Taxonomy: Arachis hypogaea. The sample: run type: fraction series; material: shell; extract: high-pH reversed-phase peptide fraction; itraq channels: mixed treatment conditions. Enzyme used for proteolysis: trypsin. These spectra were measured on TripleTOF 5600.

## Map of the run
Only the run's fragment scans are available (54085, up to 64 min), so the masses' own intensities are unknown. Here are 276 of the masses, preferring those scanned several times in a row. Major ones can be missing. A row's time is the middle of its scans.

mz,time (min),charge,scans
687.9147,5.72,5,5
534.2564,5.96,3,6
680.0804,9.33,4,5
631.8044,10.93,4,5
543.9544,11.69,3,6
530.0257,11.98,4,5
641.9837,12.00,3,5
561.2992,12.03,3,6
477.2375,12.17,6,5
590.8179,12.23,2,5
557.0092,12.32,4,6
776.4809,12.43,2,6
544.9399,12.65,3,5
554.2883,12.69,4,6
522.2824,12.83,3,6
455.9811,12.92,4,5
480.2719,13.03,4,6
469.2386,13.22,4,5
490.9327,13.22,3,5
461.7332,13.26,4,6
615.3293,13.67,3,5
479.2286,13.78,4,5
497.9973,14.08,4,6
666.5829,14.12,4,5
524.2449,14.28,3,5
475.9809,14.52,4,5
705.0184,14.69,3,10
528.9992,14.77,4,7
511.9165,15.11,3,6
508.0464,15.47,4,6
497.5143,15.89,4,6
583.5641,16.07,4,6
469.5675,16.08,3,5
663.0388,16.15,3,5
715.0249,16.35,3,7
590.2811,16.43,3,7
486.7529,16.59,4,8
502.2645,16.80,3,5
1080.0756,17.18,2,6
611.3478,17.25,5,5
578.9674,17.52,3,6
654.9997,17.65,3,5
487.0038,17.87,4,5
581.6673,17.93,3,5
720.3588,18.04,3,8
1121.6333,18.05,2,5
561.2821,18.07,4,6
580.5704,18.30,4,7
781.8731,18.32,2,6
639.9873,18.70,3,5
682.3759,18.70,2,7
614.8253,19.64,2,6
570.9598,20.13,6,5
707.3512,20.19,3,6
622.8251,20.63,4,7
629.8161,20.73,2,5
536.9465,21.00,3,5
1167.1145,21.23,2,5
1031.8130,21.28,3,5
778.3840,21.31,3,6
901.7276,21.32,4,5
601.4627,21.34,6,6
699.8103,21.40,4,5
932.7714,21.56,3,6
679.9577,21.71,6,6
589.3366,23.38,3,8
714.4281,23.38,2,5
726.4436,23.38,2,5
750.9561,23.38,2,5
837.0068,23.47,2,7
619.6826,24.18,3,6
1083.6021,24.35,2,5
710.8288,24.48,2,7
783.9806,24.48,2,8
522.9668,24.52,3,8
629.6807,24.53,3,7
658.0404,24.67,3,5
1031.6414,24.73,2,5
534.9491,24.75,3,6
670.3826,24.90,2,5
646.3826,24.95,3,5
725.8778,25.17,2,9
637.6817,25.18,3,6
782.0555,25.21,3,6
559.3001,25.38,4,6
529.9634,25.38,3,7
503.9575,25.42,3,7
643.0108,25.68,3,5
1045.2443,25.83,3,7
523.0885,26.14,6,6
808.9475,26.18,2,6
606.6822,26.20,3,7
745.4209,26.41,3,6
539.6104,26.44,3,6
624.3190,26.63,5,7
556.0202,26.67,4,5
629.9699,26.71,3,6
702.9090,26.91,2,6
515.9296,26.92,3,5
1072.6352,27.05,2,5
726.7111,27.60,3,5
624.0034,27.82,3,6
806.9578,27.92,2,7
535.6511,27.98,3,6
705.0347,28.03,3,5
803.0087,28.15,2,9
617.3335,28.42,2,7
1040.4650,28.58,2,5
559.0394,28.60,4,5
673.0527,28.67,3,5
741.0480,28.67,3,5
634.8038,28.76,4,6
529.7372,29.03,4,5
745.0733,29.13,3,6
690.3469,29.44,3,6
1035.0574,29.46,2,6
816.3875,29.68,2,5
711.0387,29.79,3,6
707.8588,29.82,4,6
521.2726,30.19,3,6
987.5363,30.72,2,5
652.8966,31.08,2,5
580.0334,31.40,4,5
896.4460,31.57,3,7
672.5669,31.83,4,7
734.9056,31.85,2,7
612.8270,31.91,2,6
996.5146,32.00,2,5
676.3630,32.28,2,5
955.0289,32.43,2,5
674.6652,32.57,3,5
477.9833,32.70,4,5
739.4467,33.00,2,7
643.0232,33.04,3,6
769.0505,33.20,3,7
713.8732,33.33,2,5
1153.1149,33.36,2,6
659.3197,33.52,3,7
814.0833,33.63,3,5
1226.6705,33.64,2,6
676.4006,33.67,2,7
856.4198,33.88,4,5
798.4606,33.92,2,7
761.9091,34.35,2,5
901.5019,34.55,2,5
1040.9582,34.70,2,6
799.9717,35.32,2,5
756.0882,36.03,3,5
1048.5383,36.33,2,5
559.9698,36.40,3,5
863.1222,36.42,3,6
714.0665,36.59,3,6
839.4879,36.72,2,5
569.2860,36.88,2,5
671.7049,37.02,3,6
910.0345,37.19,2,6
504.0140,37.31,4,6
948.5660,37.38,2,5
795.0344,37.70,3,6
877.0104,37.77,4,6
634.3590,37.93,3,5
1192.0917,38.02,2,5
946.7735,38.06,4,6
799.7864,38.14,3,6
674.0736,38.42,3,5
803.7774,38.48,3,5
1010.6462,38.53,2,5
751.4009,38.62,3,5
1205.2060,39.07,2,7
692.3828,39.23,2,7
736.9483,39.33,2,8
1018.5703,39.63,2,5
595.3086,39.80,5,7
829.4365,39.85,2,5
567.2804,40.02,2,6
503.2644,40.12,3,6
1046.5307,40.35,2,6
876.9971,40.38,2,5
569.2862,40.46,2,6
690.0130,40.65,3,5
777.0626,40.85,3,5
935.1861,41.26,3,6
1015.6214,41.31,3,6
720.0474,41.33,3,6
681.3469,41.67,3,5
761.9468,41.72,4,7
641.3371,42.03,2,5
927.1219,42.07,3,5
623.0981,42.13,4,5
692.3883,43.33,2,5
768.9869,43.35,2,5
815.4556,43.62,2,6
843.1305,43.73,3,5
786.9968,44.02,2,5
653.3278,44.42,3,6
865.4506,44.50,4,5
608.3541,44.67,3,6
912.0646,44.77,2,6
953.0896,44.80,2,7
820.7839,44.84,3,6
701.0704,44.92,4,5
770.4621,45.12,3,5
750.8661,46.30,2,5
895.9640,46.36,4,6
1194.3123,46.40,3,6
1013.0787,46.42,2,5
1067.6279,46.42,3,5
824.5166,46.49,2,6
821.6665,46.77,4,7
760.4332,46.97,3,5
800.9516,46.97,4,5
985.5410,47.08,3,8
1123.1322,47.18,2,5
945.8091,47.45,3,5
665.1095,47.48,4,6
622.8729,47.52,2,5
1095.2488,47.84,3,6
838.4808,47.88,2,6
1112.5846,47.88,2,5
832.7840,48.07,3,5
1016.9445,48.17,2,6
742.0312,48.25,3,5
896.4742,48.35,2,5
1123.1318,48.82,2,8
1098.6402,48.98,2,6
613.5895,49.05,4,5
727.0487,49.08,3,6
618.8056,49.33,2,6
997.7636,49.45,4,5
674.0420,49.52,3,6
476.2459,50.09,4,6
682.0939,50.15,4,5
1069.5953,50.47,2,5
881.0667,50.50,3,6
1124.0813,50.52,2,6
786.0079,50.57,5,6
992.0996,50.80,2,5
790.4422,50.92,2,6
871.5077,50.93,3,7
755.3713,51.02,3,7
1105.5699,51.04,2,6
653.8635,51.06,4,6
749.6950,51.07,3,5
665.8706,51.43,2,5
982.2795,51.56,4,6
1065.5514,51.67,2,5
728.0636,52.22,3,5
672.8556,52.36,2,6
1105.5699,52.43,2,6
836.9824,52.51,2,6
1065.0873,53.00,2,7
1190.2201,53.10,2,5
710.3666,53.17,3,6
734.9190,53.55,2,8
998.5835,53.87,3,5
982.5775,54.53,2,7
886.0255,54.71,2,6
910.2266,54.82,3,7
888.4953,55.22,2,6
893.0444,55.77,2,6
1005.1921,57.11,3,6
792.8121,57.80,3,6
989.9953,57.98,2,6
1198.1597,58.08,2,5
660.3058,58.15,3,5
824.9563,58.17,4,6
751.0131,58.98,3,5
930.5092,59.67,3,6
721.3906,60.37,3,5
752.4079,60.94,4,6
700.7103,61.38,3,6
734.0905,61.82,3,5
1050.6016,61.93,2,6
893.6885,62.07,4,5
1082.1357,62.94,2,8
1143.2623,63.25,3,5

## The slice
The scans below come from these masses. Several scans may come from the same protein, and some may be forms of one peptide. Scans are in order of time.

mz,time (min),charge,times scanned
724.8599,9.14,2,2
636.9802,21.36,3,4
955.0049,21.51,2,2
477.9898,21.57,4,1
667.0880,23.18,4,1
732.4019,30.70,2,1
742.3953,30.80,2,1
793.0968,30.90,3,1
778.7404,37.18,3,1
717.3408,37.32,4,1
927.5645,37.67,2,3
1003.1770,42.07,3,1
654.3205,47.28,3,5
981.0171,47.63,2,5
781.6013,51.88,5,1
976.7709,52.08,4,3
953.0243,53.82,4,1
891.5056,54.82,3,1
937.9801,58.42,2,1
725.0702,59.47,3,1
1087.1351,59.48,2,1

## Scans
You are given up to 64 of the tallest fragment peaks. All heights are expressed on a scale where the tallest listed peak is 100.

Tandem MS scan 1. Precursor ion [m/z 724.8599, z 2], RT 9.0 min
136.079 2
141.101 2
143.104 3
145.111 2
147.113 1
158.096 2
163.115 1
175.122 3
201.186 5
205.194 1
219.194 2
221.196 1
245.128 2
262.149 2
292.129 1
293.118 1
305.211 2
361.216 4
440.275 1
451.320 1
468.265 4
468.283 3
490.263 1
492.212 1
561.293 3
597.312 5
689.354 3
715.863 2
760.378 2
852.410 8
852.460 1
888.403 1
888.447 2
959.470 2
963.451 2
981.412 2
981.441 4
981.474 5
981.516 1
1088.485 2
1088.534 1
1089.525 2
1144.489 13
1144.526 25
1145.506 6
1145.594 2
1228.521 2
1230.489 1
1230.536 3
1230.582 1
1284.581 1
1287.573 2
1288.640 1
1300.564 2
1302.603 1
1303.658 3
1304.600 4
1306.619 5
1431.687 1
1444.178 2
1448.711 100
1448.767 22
Top hit: (itraq8)-YEYQAEVSR, 99%
Source protein: Uncharacterized protein (Ahy_B07g088881, A0A444YFP3)
Peak identities:
175.122 y1
245.128 y2-NH3
262.149 y2
305.211 cleaved tag
361.216 y3
440.275 a1
468.283 b1
490.263 y4
561.293 y5
597.312 b2
689.354 y6
715.863 precursor-H2O²⁺
760.378 b3
852.410 y7
888.447 b4
959.470 b5
963.451 y8-H2O
981.474 y8
1088.534 b6

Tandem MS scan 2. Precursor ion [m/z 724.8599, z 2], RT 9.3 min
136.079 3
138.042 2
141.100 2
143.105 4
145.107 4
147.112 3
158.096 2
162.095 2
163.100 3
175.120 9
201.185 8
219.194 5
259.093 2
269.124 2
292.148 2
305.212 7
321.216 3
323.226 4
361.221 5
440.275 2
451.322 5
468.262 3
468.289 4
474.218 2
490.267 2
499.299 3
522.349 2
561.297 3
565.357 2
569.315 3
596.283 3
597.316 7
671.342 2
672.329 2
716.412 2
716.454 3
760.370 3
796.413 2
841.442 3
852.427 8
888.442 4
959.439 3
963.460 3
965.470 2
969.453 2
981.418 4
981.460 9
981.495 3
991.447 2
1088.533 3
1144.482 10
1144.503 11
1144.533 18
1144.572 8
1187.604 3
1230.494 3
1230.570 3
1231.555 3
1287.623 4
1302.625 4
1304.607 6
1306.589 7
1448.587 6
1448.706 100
Same precursor as scan 1 and at about the same time. Shared peaks include scan 1's b4, b6, y1, y3, y4, y5, y7 and y8.
Top hit: (itraq8)-YEYQAEVSR, 99%
Source protein: Uncharacterized protein (Ahy_B07g088881, A0A444YFP3)
Peak identities:
136.079 imm. Y
158.096 y1-NH3
175.120 y1
305.212 cleaved tag
361.221 y3
440.275 a1
490.267 y4
561.297 y5
569.315 a2
597.316 b2
671.342 y6-H2O
672.329 y6-NH3
760.370 b3
852.427 y7
888.442 b4
963.460 y8-H2O
981.460 y8
1088.533 b6
1187.604 b7

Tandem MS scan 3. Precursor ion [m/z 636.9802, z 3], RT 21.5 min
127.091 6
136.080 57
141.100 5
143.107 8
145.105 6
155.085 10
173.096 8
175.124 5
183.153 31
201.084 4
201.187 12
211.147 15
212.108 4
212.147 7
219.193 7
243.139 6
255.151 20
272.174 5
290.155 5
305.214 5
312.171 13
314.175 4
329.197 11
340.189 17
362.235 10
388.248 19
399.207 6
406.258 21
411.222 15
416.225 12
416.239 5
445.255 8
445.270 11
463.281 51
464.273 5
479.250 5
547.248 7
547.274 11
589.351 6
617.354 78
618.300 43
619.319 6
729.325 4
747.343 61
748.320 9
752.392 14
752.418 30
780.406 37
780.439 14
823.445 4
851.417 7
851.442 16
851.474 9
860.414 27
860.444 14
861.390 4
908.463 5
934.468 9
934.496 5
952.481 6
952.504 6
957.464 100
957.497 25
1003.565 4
Top hit: (itraq8)-TGPGYATPLEAMSGPR, 99%
Source protein: Methanethiol oxidase (Ahy_B04g069106, A0A444ZBQ0)
Peak identities:
272.174 y2
305.214 cleaved tag
312.171 y3-NH3
329.197 y3
340.189 internal PLE
406.258 b1
411.222 internal PLEA
416.225 y4
445.270 b2-H2O
463.281 b2
479.250 y9²⁺
547.274 y5
617.354 b4
618.300 y6
729.325 y7-H2O
747.343 y7
752.418 a5
780.406 b5
851.442 b6
860.444 y8
934.496 b7-H2O
952.504 b7
957.497 y9

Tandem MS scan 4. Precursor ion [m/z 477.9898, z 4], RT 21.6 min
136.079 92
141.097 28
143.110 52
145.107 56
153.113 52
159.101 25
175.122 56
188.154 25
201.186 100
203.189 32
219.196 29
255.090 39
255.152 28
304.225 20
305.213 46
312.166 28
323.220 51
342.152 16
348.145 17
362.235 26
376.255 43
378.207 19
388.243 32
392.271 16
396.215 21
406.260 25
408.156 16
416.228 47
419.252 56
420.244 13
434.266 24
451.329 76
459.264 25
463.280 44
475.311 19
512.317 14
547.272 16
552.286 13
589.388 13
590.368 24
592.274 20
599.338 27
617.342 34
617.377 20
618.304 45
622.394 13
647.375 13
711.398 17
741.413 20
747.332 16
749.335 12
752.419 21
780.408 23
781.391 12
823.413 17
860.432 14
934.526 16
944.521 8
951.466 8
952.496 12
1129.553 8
The same neutral mass as scan 3, in a different charge state and at about the same time. The peaks in common include that scan's b2, b5, b7, y4, y5, y6, y7 and y8.
Top hit: (itraq8)-TGPGYATPLEAMSGPR, 99%
Source protein: Methanethiol oxidase (Ahy_B04g069106, A0A444ZBQ0)
Peak identities:
305.213 cleaved tag
312.166 y3-NH3
406.260 b1
416.228 y4
463.280 b2
547.272 y5
599.338 b4-H2O
618.304 y6
747.332 y7
752.419 a5
780.408 b5
860.432 y8
952.496 b7
1129.553 y11

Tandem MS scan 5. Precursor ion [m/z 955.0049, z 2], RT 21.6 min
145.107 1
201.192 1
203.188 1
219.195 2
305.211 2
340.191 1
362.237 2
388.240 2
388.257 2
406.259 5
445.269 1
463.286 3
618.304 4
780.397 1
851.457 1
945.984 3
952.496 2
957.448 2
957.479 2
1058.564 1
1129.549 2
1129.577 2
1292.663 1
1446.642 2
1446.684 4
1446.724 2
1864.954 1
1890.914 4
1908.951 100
Same neutral mass as scan 4, at another charge and at about the same time. The peaks in common include that scan's b1, b2, b7, y6 and y11.
Top hit: (itraq8)-TGPGYATPLEAMSGPR, 90%
Source protein: Methanethiol oxidase (Ahy_B04g069106, A0A444ZBQ0)
Peak identities:
305.211 cleaved tag
406.259 b1
445.269 b2-H2O
463.286 b2
618.304 y6
851.457 b6
945.984 precursor-H2O²⁺
952.496 b7
957.479 y9
1129.577 y11
1446.724 y14

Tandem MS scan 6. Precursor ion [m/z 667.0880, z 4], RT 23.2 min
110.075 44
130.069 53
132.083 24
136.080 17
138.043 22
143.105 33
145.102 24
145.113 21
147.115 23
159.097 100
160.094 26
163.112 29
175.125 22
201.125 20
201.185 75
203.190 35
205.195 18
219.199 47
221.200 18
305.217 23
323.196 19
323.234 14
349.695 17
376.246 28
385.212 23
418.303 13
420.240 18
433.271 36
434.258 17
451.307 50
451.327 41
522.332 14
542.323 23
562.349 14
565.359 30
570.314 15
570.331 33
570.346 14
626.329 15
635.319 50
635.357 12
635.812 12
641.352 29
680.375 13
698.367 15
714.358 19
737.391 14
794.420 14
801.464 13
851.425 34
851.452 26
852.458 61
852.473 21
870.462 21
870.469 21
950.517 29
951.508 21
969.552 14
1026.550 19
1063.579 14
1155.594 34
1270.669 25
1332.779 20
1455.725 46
Top hit: (itraq8)-AGHAGATVGENWFIVGGGDNK(itraq8), 99%
Source protein: ACB domain-containing protein (Ahy_A09g044692, A0A445BKI9)
Peak identities:
349.695 b5²⁺
376.246 b1
385.212 b6²⁺
433.271 b2
451.327 y1
565.359 y2
570.331 b3
626.329 b11-H2O²⁺
635.319 b11²⁺
680.375 y3
794.420 y5
851.452 y6
852.458 b7-H2O
870.469 b7
950.517 y7
969.552 b8
1026.550 b9
1155.594 b10
1455.725 b12

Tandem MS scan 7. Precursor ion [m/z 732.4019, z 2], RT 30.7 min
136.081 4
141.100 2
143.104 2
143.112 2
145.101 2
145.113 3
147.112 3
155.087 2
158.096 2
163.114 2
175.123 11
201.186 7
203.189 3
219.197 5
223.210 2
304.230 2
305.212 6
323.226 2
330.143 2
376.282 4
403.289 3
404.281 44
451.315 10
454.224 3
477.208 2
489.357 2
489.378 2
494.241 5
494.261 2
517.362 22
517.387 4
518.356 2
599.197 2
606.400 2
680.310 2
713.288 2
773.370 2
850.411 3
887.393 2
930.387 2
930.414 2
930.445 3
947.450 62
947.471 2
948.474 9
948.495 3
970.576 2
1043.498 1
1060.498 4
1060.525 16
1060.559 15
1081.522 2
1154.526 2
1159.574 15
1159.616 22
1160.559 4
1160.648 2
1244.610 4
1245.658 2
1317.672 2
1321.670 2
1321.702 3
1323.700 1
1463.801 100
Top hit: (itraq8)-VIPGLGEFGDR, 99%
Source protein: Uridine kinase (Ahy_B06g084787, A0A444YSR8)
Peak identities:
305.212 cleaved tag
330.143 y3-NH3
376.282 a1
404.281 b1
477.208 y4-NH3
489.378 a2
494.241 y4
517.362 b2
680.310 y6
850.411 y8
930.445 y9-NH3
947.450 y9
970.576 b7
1043.498 y10-NH3
1060.559 y10

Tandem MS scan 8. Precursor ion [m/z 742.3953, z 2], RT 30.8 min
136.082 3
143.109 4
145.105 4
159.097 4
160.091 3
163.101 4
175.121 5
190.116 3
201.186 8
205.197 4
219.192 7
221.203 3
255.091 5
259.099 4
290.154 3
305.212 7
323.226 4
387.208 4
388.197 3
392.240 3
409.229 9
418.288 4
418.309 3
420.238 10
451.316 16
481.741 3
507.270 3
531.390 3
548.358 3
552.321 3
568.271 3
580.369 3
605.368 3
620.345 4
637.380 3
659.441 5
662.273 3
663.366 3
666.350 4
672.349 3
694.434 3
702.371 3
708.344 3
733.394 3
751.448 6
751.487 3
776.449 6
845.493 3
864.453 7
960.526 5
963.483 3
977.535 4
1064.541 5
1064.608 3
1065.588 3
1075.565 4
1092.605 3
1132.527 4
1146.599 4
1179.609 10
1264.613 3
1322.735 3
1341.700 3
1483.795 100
Top hit: (itraq8)-DSLGVIAN(deam)SFR, 35%
Source protein: Glycosyltransferase (Ahy_A03g011357, A0A445DQH5), if the peptide is right
Peak identities:
175.121 y1
305.212 cleaved tag
392.240 a1
420.238 b1
507.270 b2
620.345 b3
733.394 precursor-H2O²⁺
776.449 b5
864.453 y8
977.535 y9
1483.795 precursor

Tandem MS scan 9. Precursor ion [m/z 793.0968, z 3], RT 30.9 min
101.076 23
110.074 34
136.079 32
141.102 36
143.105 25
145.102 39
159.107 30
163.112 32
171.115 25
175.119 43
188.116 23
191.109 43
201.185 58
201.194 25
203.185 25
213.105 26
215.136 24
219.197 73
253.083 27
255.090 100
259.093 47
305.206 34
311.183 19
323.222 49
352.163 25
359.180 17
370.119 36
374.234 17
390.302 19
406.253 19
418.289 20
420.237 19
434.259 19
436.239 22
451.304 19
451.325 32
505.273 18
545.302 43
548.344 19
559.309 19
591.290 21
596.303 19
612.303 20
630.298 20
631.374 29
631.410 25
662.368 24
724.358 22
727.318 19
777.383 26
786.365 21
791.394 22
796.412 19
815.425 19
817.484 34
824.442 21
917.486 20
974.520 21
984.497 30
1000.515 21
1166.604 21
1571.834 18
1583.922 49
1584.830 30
Top hit: not identified

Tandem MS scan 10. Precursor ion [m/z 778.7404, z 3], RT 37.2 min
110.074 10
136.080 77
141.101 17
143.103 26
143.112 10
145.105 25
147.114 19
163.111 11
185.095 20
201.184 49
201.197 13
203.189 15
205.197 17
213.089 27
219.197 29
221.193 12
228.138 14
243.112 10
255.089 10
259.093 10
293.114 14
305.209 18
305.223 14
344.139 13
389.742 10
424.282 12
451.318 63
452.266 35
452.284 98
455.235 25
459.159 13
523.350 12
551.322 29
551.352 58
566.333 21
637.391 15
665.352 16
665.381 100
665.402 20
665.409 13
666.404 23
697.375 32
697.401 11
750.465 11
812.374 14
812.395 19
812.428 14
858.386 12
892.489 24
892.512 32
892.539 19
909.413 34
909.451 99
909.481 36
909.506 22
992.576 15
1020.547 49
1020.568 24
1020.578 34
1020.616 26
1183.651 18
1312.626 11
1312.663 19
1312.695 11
Top hit: (itraq8)-FVNLNQYEIPDMDK(itraq8), 99%
Source protein: cysteine desulfurase (Ahy_A02g009109, A0A445EFU9)
Peak identities:
424.282 a1
451.318 y1
452.284 b1
455.235 y5²⁺
523.350 a2
551.352 b2
637.391 a3
665.402 b3
697.375 y3
812.428 y4
892.512 b5
909.451 y5
1020.578 b6
1183.651 b7
1312.695 b8

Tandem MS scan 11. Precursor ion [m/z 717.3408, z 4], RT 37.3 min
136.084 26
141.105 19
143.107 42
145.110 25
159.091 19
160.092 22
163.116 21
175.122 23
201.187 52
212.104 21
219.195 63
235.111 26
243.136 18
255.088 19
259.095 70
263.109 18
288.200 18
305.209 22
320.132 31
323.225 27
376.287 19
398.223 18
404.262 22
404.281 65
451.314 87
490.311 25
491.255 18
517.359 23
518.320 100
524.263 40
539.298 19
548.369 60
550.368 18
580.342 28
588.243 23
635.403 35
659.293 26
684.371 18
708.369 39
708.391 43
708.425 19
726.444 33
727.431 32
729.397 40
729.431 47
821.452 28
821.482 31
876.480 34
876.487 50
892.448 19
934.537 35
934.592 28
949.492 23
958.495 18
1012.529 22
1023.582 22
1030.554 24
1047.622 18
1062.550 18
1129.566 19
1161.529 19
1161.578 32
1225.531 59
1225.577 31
Top hit: (itraq8)-VNPNFFVDFGAEPDGPSLAHEM(ox)R, 90%
Source protein: Methanethiol oxidase (Ahy_B04g069106, A0A444ZBQ0)
Peak identities:
175.122 y1
376.287 a1
404.281 b1
518.320 b2
659.293 y5
729.431 b4
876.487 b5
949.492 y9-CH4SO
1225.577 y11

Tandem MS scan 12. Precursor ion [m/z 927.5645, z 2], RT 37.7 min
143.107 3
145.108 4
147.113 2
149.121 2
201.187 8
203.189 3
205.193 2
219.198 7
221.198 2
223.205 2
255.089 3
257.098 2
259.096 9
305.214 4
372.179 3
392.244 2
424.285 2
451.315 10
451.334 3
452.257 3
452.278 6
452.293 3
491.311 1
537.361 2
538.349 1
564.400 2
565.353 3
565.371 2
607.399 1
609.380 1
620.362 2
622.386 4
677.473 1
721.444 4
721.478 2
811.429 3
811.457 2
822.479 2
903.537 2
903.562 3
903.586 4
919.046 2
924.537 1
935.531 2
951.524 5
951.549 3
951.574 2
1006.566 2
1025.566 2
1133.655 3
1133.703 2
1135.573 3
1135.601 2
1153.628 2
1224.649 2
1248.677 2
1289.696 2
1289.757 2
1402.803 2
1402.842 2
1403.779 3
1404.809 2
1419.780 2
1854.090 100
Top hit: (itraq8)-FLGVTEPELLK(itraq8), 99%
Source protein: Uncharacterized protein (Ahy_B07g088881, A0A444YFP3)
Peak identities:
305.214 cleaved tag
424.285 a1
451.315 y1
452.278 b1
452.293 y5²⁺
537.361 a2
564.400 y2
565.371 b2
622.386 b3
677.473 y3
721.444 b4
903.586 y5
919.046 precursor-NH3²⁺
951.549 b6
1133.655 y7
1289.757 y9
1402.842 y10

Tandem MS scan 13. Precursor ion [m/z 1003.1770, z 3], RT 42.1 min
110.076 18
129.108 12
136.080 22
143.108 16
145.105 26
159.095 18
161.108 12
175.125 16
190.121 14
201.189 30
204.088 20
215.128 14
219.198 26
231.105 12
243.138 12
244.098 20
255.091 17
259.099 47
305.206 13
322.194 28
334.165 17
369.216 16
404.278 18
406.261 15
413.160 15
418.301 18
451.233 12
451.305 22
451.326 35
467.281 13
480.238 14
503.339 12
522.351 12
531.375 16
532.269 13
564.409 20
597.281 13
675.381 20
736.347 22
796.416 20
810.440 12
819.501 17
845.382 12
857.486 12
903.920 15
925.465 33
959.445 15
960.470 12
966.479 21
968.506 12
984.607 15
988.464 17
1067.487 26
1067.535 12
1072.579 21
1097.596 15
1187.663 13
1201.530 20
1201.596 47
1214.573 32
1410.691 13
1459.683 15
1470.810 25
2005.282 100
Top hit: (itraq8)-TFNEYLEPLASSHFTTEGEVEFR, 90%
Source protein: Uncharacterized protein (Ahy_B07g088881, A0A444YFP3)
Peak identities:
406.261 b1
451.233 y3
796.416 b4
903.920 y16²⁺
959.445 y17-H2O²⁺
1067.487 y9
1072.579 b6
1201.596 b7
1214.573 y10

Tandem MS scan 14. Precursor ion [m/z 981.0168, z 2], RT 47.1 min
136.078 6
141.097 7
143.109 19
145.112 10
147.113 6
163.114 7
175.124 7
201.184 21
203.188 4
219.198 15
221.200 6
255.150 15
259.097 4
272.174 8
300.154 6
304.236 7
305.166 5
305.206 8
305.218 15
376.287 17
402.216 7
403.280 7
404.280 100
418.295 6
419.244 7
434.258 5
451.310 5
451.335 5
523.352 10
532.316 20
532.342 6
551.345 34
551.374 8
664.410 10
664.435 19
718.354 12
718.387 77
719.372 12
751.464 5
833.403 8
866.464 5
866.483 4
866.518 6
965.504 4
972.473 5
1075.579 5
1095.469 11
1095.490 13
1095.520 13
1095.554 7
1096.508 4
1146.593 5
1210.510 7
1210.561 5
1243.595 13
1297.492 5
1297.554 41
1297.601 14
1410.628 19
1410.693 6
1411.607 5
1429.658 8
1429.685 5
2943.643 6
Top hit: (itraq8)-VFISDDFDGELFPR, 99%
Source protein: Uncharacterized protein (Ahy_B07g088881, A0A444YFP3)
Peak identities:
255.150 y2-NH3
272.174 y2
300.154 internal GEL
376.287 a1
402.216 y3-NH3
404.280 b1
419.244 y3
523.352 a2
532.316 y4
551.345 b2
664.435 b3
718.387 y6
751.464 b4
833.403 y7
866.483 b5
972.473 precursor-NH3²⁺
1095.520 y9
1210.561 y10
1243.595 b8
1297.554 y11
1410.628 y12
1429.685 b10

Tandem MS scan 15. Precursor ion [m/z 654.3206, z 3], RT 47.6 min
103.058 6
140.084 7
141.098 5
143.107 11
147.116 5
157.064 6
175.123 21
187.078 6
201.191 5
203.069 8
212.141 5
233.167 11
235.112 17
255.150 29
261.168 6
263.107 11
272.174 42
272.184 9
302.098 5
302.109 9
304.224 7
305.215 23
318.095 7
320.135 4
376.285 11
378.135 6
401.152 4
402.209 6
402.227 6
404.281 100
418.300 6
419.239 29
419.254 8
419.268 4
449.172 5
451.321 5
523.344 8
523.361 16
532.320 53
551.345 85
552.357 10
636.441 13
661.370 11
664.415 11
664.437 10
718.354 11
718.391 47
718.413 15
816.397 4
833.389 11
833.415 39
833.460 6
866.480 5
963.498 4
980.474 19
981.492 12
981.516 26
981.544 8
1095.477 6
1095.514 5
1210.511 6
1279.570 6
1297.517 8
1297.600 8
The same neutral mass as scan 14, at another charge. Recurring here: that scan's b3, b5, y2, y3, y4, y6, y7 and y9.
Top hit: (itraq8)-VFISDDFDGELFPR, 99%
Source protein: Uncharacterized protein (Ahy_B07g088881, A0A444YFP3)
Peak identities:
272.174 y2
302.098 internal DGE
305.215 cleaved tag
318.095 internal SDD
376.285 a1
402.209 y3-NH3
404.281 b1
419.239 y3
523.361 a2
532.320 y4
551.345 b2
636.441 a3
661.370 y5
664.437 b3
718.391 y6
816.397 y7-NH3
833.415 y7
866.480 b5
963.498 b6-H2O
980.474 y8
981.516 b6
1095.514 y9
1279.570 y11-H2O

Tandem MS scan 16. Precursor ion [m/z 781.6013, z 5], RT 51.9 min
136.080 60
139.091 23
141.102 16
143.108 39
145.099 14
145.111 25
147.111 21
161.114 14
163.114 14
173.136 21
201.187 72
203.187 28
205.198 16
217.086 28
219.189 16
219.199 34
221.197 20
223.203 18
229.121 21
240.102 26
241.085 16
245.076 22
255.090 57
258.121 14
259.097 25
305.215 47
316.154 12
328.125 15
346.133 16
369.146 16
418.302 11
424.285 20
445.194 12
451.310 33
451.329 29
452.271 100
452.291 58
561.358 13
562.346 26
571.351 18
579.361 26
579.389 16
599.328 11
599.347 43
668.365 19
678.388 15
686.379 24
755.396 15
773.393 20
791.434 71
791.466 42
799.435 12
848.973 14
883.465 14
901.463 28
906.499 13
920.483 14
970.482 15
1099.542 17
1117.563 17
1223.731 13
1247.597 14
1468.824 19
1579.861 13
Top hit: (itraq8)-FFSSQSEEQLISLDEYVENMK(itraq8)PDQK(itraq8), 90%
Source protein: Uncharacterized protein (Ahy_B07g088881, A0A444YFP3)
Peak identities:
424.285 a1
451.310 y1
452.271 y6³⁺
562.346 y2-NH3
571.351 a2
599.347 b2
668.365 b3-H2O
678.388 internal NMK(itraq8)
686.379 b3
755.396 b4-H2O
791.466 y4
799.435 y8²⁺
848.973 y9²⁺
883.465 b5-H2O
901.463 b5
970.482 b6-H2O
1099.542 b7-H2O
1117.563 b7
1223.731 y5
1468.824 y7
1579.861 y8-H2O

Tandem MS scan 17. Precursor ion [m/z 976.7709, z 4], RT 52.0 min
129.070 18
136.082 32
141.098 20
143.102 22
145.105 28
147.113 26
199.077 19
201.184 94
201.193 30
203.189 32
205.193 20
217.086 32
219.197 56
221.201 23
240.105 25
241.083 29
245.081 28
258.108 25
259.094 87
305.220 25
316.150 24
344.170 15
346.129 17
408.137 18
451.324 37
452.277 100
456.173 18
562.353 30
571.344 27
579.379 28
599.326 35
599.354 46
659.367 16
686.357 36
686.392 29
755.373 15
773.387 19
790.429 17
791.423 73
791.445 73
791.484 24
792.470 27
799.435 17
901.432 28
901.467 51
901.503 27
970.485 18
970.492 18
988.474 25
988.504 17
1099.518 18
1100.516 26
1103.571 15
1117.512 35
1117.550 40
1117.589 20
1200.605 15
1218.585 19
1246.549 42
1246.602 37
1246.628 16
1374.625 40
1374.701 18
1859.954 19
The same neutral mass as scan 16, at another charge and at about the same time. Recurring here: scan 16's b2, b3, b5, b7 and y8²⁺.
Top hit: (itraq8)-FFSSQSEEQLISLDEYVENMK(itraq8)PDQK(itraq8), 99%
Source protein: Uncharacterized protein (Ahy_B07g088881, A0A444YFP3)
Peak identities:
316.150 internal SLD
451.324 y1
452.277 b1
562.353 y2-NH3
571.344 a2
579.379 y2
599.354 b2
686.392 b3
790.429 y8-H2O²⁺
791.445 y4
799.435 y8²⁺
901.467 b5
970.492 b6-H2O
988.504 b6
1099.518 b7-H2O
1100.516 b7-NH3
1117.550 b7
1246.602 b8
1374.625 b9

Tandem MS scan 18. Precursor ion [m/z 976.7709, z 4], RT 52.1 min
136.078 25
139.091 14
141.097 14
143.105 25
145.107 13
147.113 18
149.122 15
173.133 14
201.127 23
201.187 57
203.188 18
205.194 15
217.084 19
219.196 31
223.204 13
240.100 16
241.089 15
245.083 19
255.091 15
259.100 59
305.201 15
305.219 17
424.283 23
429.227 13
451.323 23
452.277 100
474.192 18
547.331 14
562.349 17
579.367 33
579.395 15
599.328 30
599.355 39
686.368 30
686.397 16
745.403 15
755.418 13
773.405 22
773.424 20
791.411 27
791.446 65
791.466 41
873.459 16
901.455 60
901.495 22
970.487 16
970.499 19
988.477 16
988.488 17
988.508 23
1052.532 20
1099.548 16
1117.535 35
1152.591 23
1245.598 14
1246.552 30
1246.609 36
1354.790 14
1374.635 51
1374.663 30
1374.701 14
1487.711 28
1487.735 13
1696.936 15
The same precursor as scan 17 and at about the same time. Shared peaks include that scan's b2, b5, b6, b7, b8, b9, y1 and y2.
Top hit: (itraq8)-FFSSQSEEQLISLDEYVENMK(itraq8)PDQK(itraq8), 99%
Source protein: Uncharacterized protein (Ahy_B07g088881, A0A444YFP3)
Peak identities:
136.078 imm. Y
424.283 a1
451.323 y1
452.277 b1
562.349 y2-NH3
579.367 y2
599.355 b2
686.368 b3
773.405 b4
773.424 y4-H2O
791.466 y4
901.455 b5
970.499 b6-H2O
988.508 b6
1052.532 y12²⁺
1099.548 b7-H2O
1117.535 b7
1152.591 y14²⁺
1246.609 b8
1354.790 y6
1374.635 b9
1487.735 b10
1696.936 y9

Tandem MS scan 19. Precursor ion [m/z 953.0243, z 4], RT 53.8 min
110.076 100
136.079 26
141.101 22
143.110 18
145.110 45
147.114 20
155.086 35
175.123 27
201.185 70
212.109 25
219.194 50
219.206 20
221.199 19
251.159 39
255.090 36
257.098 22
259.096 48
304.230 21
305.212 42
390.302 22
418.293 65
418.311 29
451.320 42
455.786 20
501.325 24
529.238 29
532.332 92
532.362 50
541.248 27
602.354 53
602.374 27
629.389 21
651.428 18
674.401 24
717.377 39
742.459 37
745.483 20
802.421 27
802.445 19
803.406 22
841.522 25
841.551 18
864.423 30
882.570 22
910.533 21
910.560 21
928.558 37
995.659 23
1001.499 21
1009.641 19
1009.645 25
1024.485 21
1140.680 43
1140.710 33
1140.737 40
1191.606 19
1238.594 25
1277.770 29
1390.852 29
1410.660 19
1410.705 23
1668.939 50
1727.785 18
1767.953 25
Top hit: (itraq8)-INPLVSVLHLYDVVNTPGVTADVSHM(ox)DTGAVVR, 90%
Source protein: Malate dehydrogenase (Ahy_A03g011766, A0A445DRP9)
Peak identities:
251.159 y5²⁺
305.212 cleaved tag
390.302 a1
418.293 b1
529.238 internal HLYD
532.332 b2
602.354 y6
629.389 b3
717.377 y7
742.459 b4
841.551 b5
864.423 y8
910.560 b6-H2O
928.558 b6
1001.499 y9
1009.641 b7-H2O
1140.737 b8
1238.594 y12-CH4SO
1277.770 b9
1390.852 b10
1668.939 b12

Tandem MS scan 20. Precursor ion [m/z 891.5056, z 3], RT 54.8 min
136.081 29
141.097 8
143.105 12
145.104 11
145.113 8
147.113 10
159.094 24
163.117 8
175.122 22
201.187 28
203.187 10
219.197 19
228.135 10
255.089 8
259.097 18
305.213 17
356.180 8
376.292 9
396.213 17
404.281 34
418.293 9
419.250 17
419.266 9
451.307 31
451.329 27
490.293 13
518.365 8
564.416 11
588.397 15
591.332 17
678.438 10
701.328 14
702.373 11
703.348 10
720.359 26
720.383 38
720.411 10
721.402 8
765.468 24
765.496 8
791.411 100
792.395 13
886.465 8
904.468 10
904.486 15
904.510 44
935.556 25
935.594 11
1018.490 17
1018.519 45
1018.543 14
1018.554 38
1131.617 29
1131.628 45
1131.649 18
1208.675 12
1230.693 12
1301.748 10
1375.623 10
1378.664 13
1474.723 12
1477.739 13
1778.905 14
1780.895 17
Top hit: (itraq8)-NATEAINLVAYSWGLSNLK(itraq8), 99%
Source protein: cysteine desulfurase (Ahy_A02g009109, A0A445EFU9)
Peak identities:
159.094 imm. W
305.213 cleaved tag
419.250 b1
451.307 y1
490.293 b2
591.332 b3
678.438 y3
702.373 b4-H2O
703.348 b4-NH3
720.383 b4
765.468 y4
791.411 b5
904.510 b6
935.594 y6
1018.543 b7
1131.628 b8
1208.675 y8
1230.693 b9
1301.748 b10

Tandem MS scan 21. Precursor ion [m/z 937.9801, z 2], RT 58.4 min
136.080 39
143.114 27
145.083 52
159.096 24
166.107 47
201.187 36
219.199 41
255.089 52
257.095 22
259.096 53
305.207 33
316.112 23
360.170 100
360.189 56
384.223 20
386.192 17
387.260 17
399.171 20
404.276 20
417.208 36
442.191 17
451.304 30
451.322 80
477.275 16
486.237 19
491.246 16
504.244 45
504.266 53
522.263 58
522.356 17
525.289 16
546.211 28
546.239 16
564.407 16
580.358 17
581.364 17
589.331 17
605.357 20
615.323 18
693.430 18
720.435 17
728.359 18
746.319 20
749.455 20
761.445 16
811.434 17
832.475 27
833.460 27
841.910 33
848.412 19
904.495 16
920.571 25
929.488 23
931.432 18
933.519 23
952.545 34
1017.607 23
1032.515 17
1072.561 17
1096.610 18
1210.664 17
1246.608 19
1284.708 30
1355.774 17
Top hit: none found

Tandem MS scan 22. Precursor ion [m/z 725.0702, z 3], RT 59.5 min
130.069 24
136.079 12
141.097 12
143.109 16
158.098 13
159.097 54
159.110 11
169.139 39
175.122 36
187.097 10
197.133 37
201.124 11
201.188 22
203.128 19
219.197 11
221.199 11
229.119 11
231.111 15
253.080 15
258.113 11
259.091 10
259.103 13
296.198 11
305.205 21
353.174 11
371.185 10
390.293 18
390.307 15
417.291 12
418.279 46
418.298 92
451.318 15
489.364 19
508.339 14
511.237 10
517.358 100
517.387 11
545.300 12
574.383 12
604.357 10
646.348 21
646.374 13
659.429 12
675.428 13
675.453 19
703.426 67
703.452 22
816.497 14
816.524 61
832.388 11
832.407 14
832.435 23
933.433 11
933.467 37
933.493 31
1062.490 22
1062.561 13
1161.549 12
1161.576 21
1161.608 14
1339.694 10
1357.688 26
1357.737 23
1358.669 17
Top hit: (itraq8)-IVWIPVVETWTEQLR, 99%
Source protein: Protein SIEVE ELEMENT OCCLUSION B (Ahy_A09g043241, A0A445BI23)
Peak identities:
175.122 y1
296.198 internal PVV
390.307 a1
418.298 b1
489.364 a2
517.358 b2
545.300 y4
646.348 y5
675.453 a3
703.452 b3
816.524 b4
832.435 y6
933.467 y7
1161.576 y9
1339.694 y11-H2O
1357.688 y11

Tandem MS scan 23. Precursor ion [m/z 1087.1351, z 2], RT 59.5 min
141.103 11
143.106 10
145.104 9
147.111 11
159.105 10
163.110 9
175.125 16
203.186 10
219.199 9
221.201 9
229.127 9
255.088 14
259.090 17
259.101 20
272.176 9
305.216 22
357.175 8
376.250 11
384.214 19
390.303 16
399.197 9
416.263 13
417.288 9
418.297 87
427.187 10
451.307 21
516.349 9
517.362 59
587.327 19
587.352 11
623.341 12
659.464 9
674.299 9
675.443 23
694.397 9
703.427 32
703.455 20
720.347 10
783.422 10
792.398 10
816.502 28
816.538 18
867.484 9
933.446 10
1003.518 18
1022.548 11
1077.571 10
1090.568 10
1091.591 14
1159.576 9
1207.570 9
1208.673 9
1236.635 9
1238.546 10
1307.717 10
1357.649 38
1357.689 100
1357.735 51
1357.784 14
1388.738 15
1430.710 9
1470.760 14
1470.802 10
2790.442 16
Same neutral mass as scan 22, in a different charge state and at about the same time. Recurring here: scan 22's b1, b2, b3, b4 and y11.
Top hit: (itraq8)-IVWIPVVETWTEQLR, 90%
Source protein: Protein SIEVE ELEMENT OCCLUSION B (Ahy_A09g043241, A0A445BI23)
Peak identities:
305.216 cleaved tag
390.303 a1
416.263 y3
418.297 b1
517.362 b2
675.443 a3
703.455 b3
816.538 b4
1357.689 y11
1470.802 y12

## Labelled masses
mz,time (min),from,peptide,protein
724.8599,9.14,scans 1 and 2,(itraq8)-YEYQAEVSR,Uncharacterized protein (A0A444YFP3)
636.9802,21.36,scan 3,(itraq8)-TGPGYATPLEAMSGPR,Methanethiol oxidase (A0A444ZBQ0)
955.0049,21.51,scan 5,(itraq8)-TGPGYATPLEAMSGPR,Methanethiol oxidase (A0A444ZBQ0)
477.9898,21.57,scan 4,(itraq8)-TGPGYATPLEAMSGPR,Methanethiol oxidase (A0A444ZBQ0)
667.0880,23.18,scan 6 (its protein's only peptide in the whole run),(itraq8)-AGHAGATVGENWFIVGGGDNK(itraq8),ACB domain-containing protein (A0A445BKI9) (rests on one peptide)
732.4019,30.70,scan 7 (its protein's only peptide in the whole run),(itraq8)-VIPGLGEFGDR,Uridine kinase (A0A444YSR8) (rests on one peptide)
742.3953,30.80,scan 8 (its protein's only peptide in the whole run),(itraq8)-DSLGVIAN(deam)SFR (only a guess),"Glycosyltransferase (A0A445DQH5), if the peptide is right (rests on one peptide)"
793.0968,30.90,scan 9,unassigned,-
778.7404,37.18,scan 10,(itraq8)-FVNLNQYEIPDMDK(itraq8),cysteine desulfurase (A0A445EFU9)
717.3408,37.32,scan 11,(itraq8)-VNPNFFVDFGAEPDGPSLAHEM(ox)R,Methanethiol oxidase (A0A444ZBQ0)
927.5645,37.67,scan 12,(itraq8)-FLGVTEPELLK(itraq8),Uncharacterized protein (A0A444YFP3)
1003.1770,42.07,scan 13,(itraq8)-TFNEYLEPLASSHFTTEGEVEFR,Uncharacterized protein (A0A444YFP3)
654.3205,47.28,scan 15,(itraq8)-VFISDDFDGELFPR,Uncharacterized protein (A0A444YFP3)
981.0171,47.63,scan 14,(itraq8)-VFISDDFDGELFPR,Uncharacterized protein (A0A444YFP3)
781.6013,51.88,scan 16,(itraq8)-FFSSQSEEQLISLDEYVENMK(itraq8)PDQK(itraq8),Uncharacterized protein (A0A444YFP3)
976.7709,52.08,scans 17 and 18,(itraq8)-FFSSQSEEQLISLDEYVENMK(itraq8)PDQK(itraq8),Uncharacterized protein (A0A444YFP3)
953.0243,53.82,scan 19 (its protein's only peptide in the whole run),(itraq8)-INPLVSVLHLYDVVNTPGVTADVSHM(ox)DTGAVVR,Malate dehydrogenase (A0A445DRP9) (rests on one peptide)
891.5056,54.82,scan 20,(itraq8)-NATEAINLVAYSWGLSNLK(itraq8),cysteine desulfurase (A0A445EFU9)
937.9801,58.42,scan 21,unassigned,-
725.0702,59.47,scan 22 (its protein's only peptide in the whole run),(itraq8)-IVWIPVVETWTEQLR,Protein SIEVE ELEMENT OCCLUSION B (A0A445BI23) (rests on one peptide)
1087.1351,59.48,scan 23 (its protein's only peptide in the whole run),(itraq8)-IVWIPVVETWTEQLR,Protein SIEVE ELEMENT OCCLUSION B (A0A445BI23) (rests on one peptide)

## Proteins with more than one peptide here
- Scans 1, 2, 12, 13, 14, 15, 16, 17 and 18: 5 peptides of Uncharacterized protein (Ahy_B07g088881, A0A444YFP3). These scans cover residues 88-96, 129-139, 369-391, 422-435 and 522-546 of its 789 residues.
- Scans 3, 4, 5 and 11: 2 peptides of Methanethiol oxidase (Ahy_B04g069106, A0A444ZBQ0). These scans cover residues 14-29 and 464-486 of its 498 residues.
- Scans 10 and 20: 2 peptides of cysteine desulfurase (Ahy_A02g009109, A0A445EFU9). These scans cover residues 213-231 and 263-276 of its 534 residues.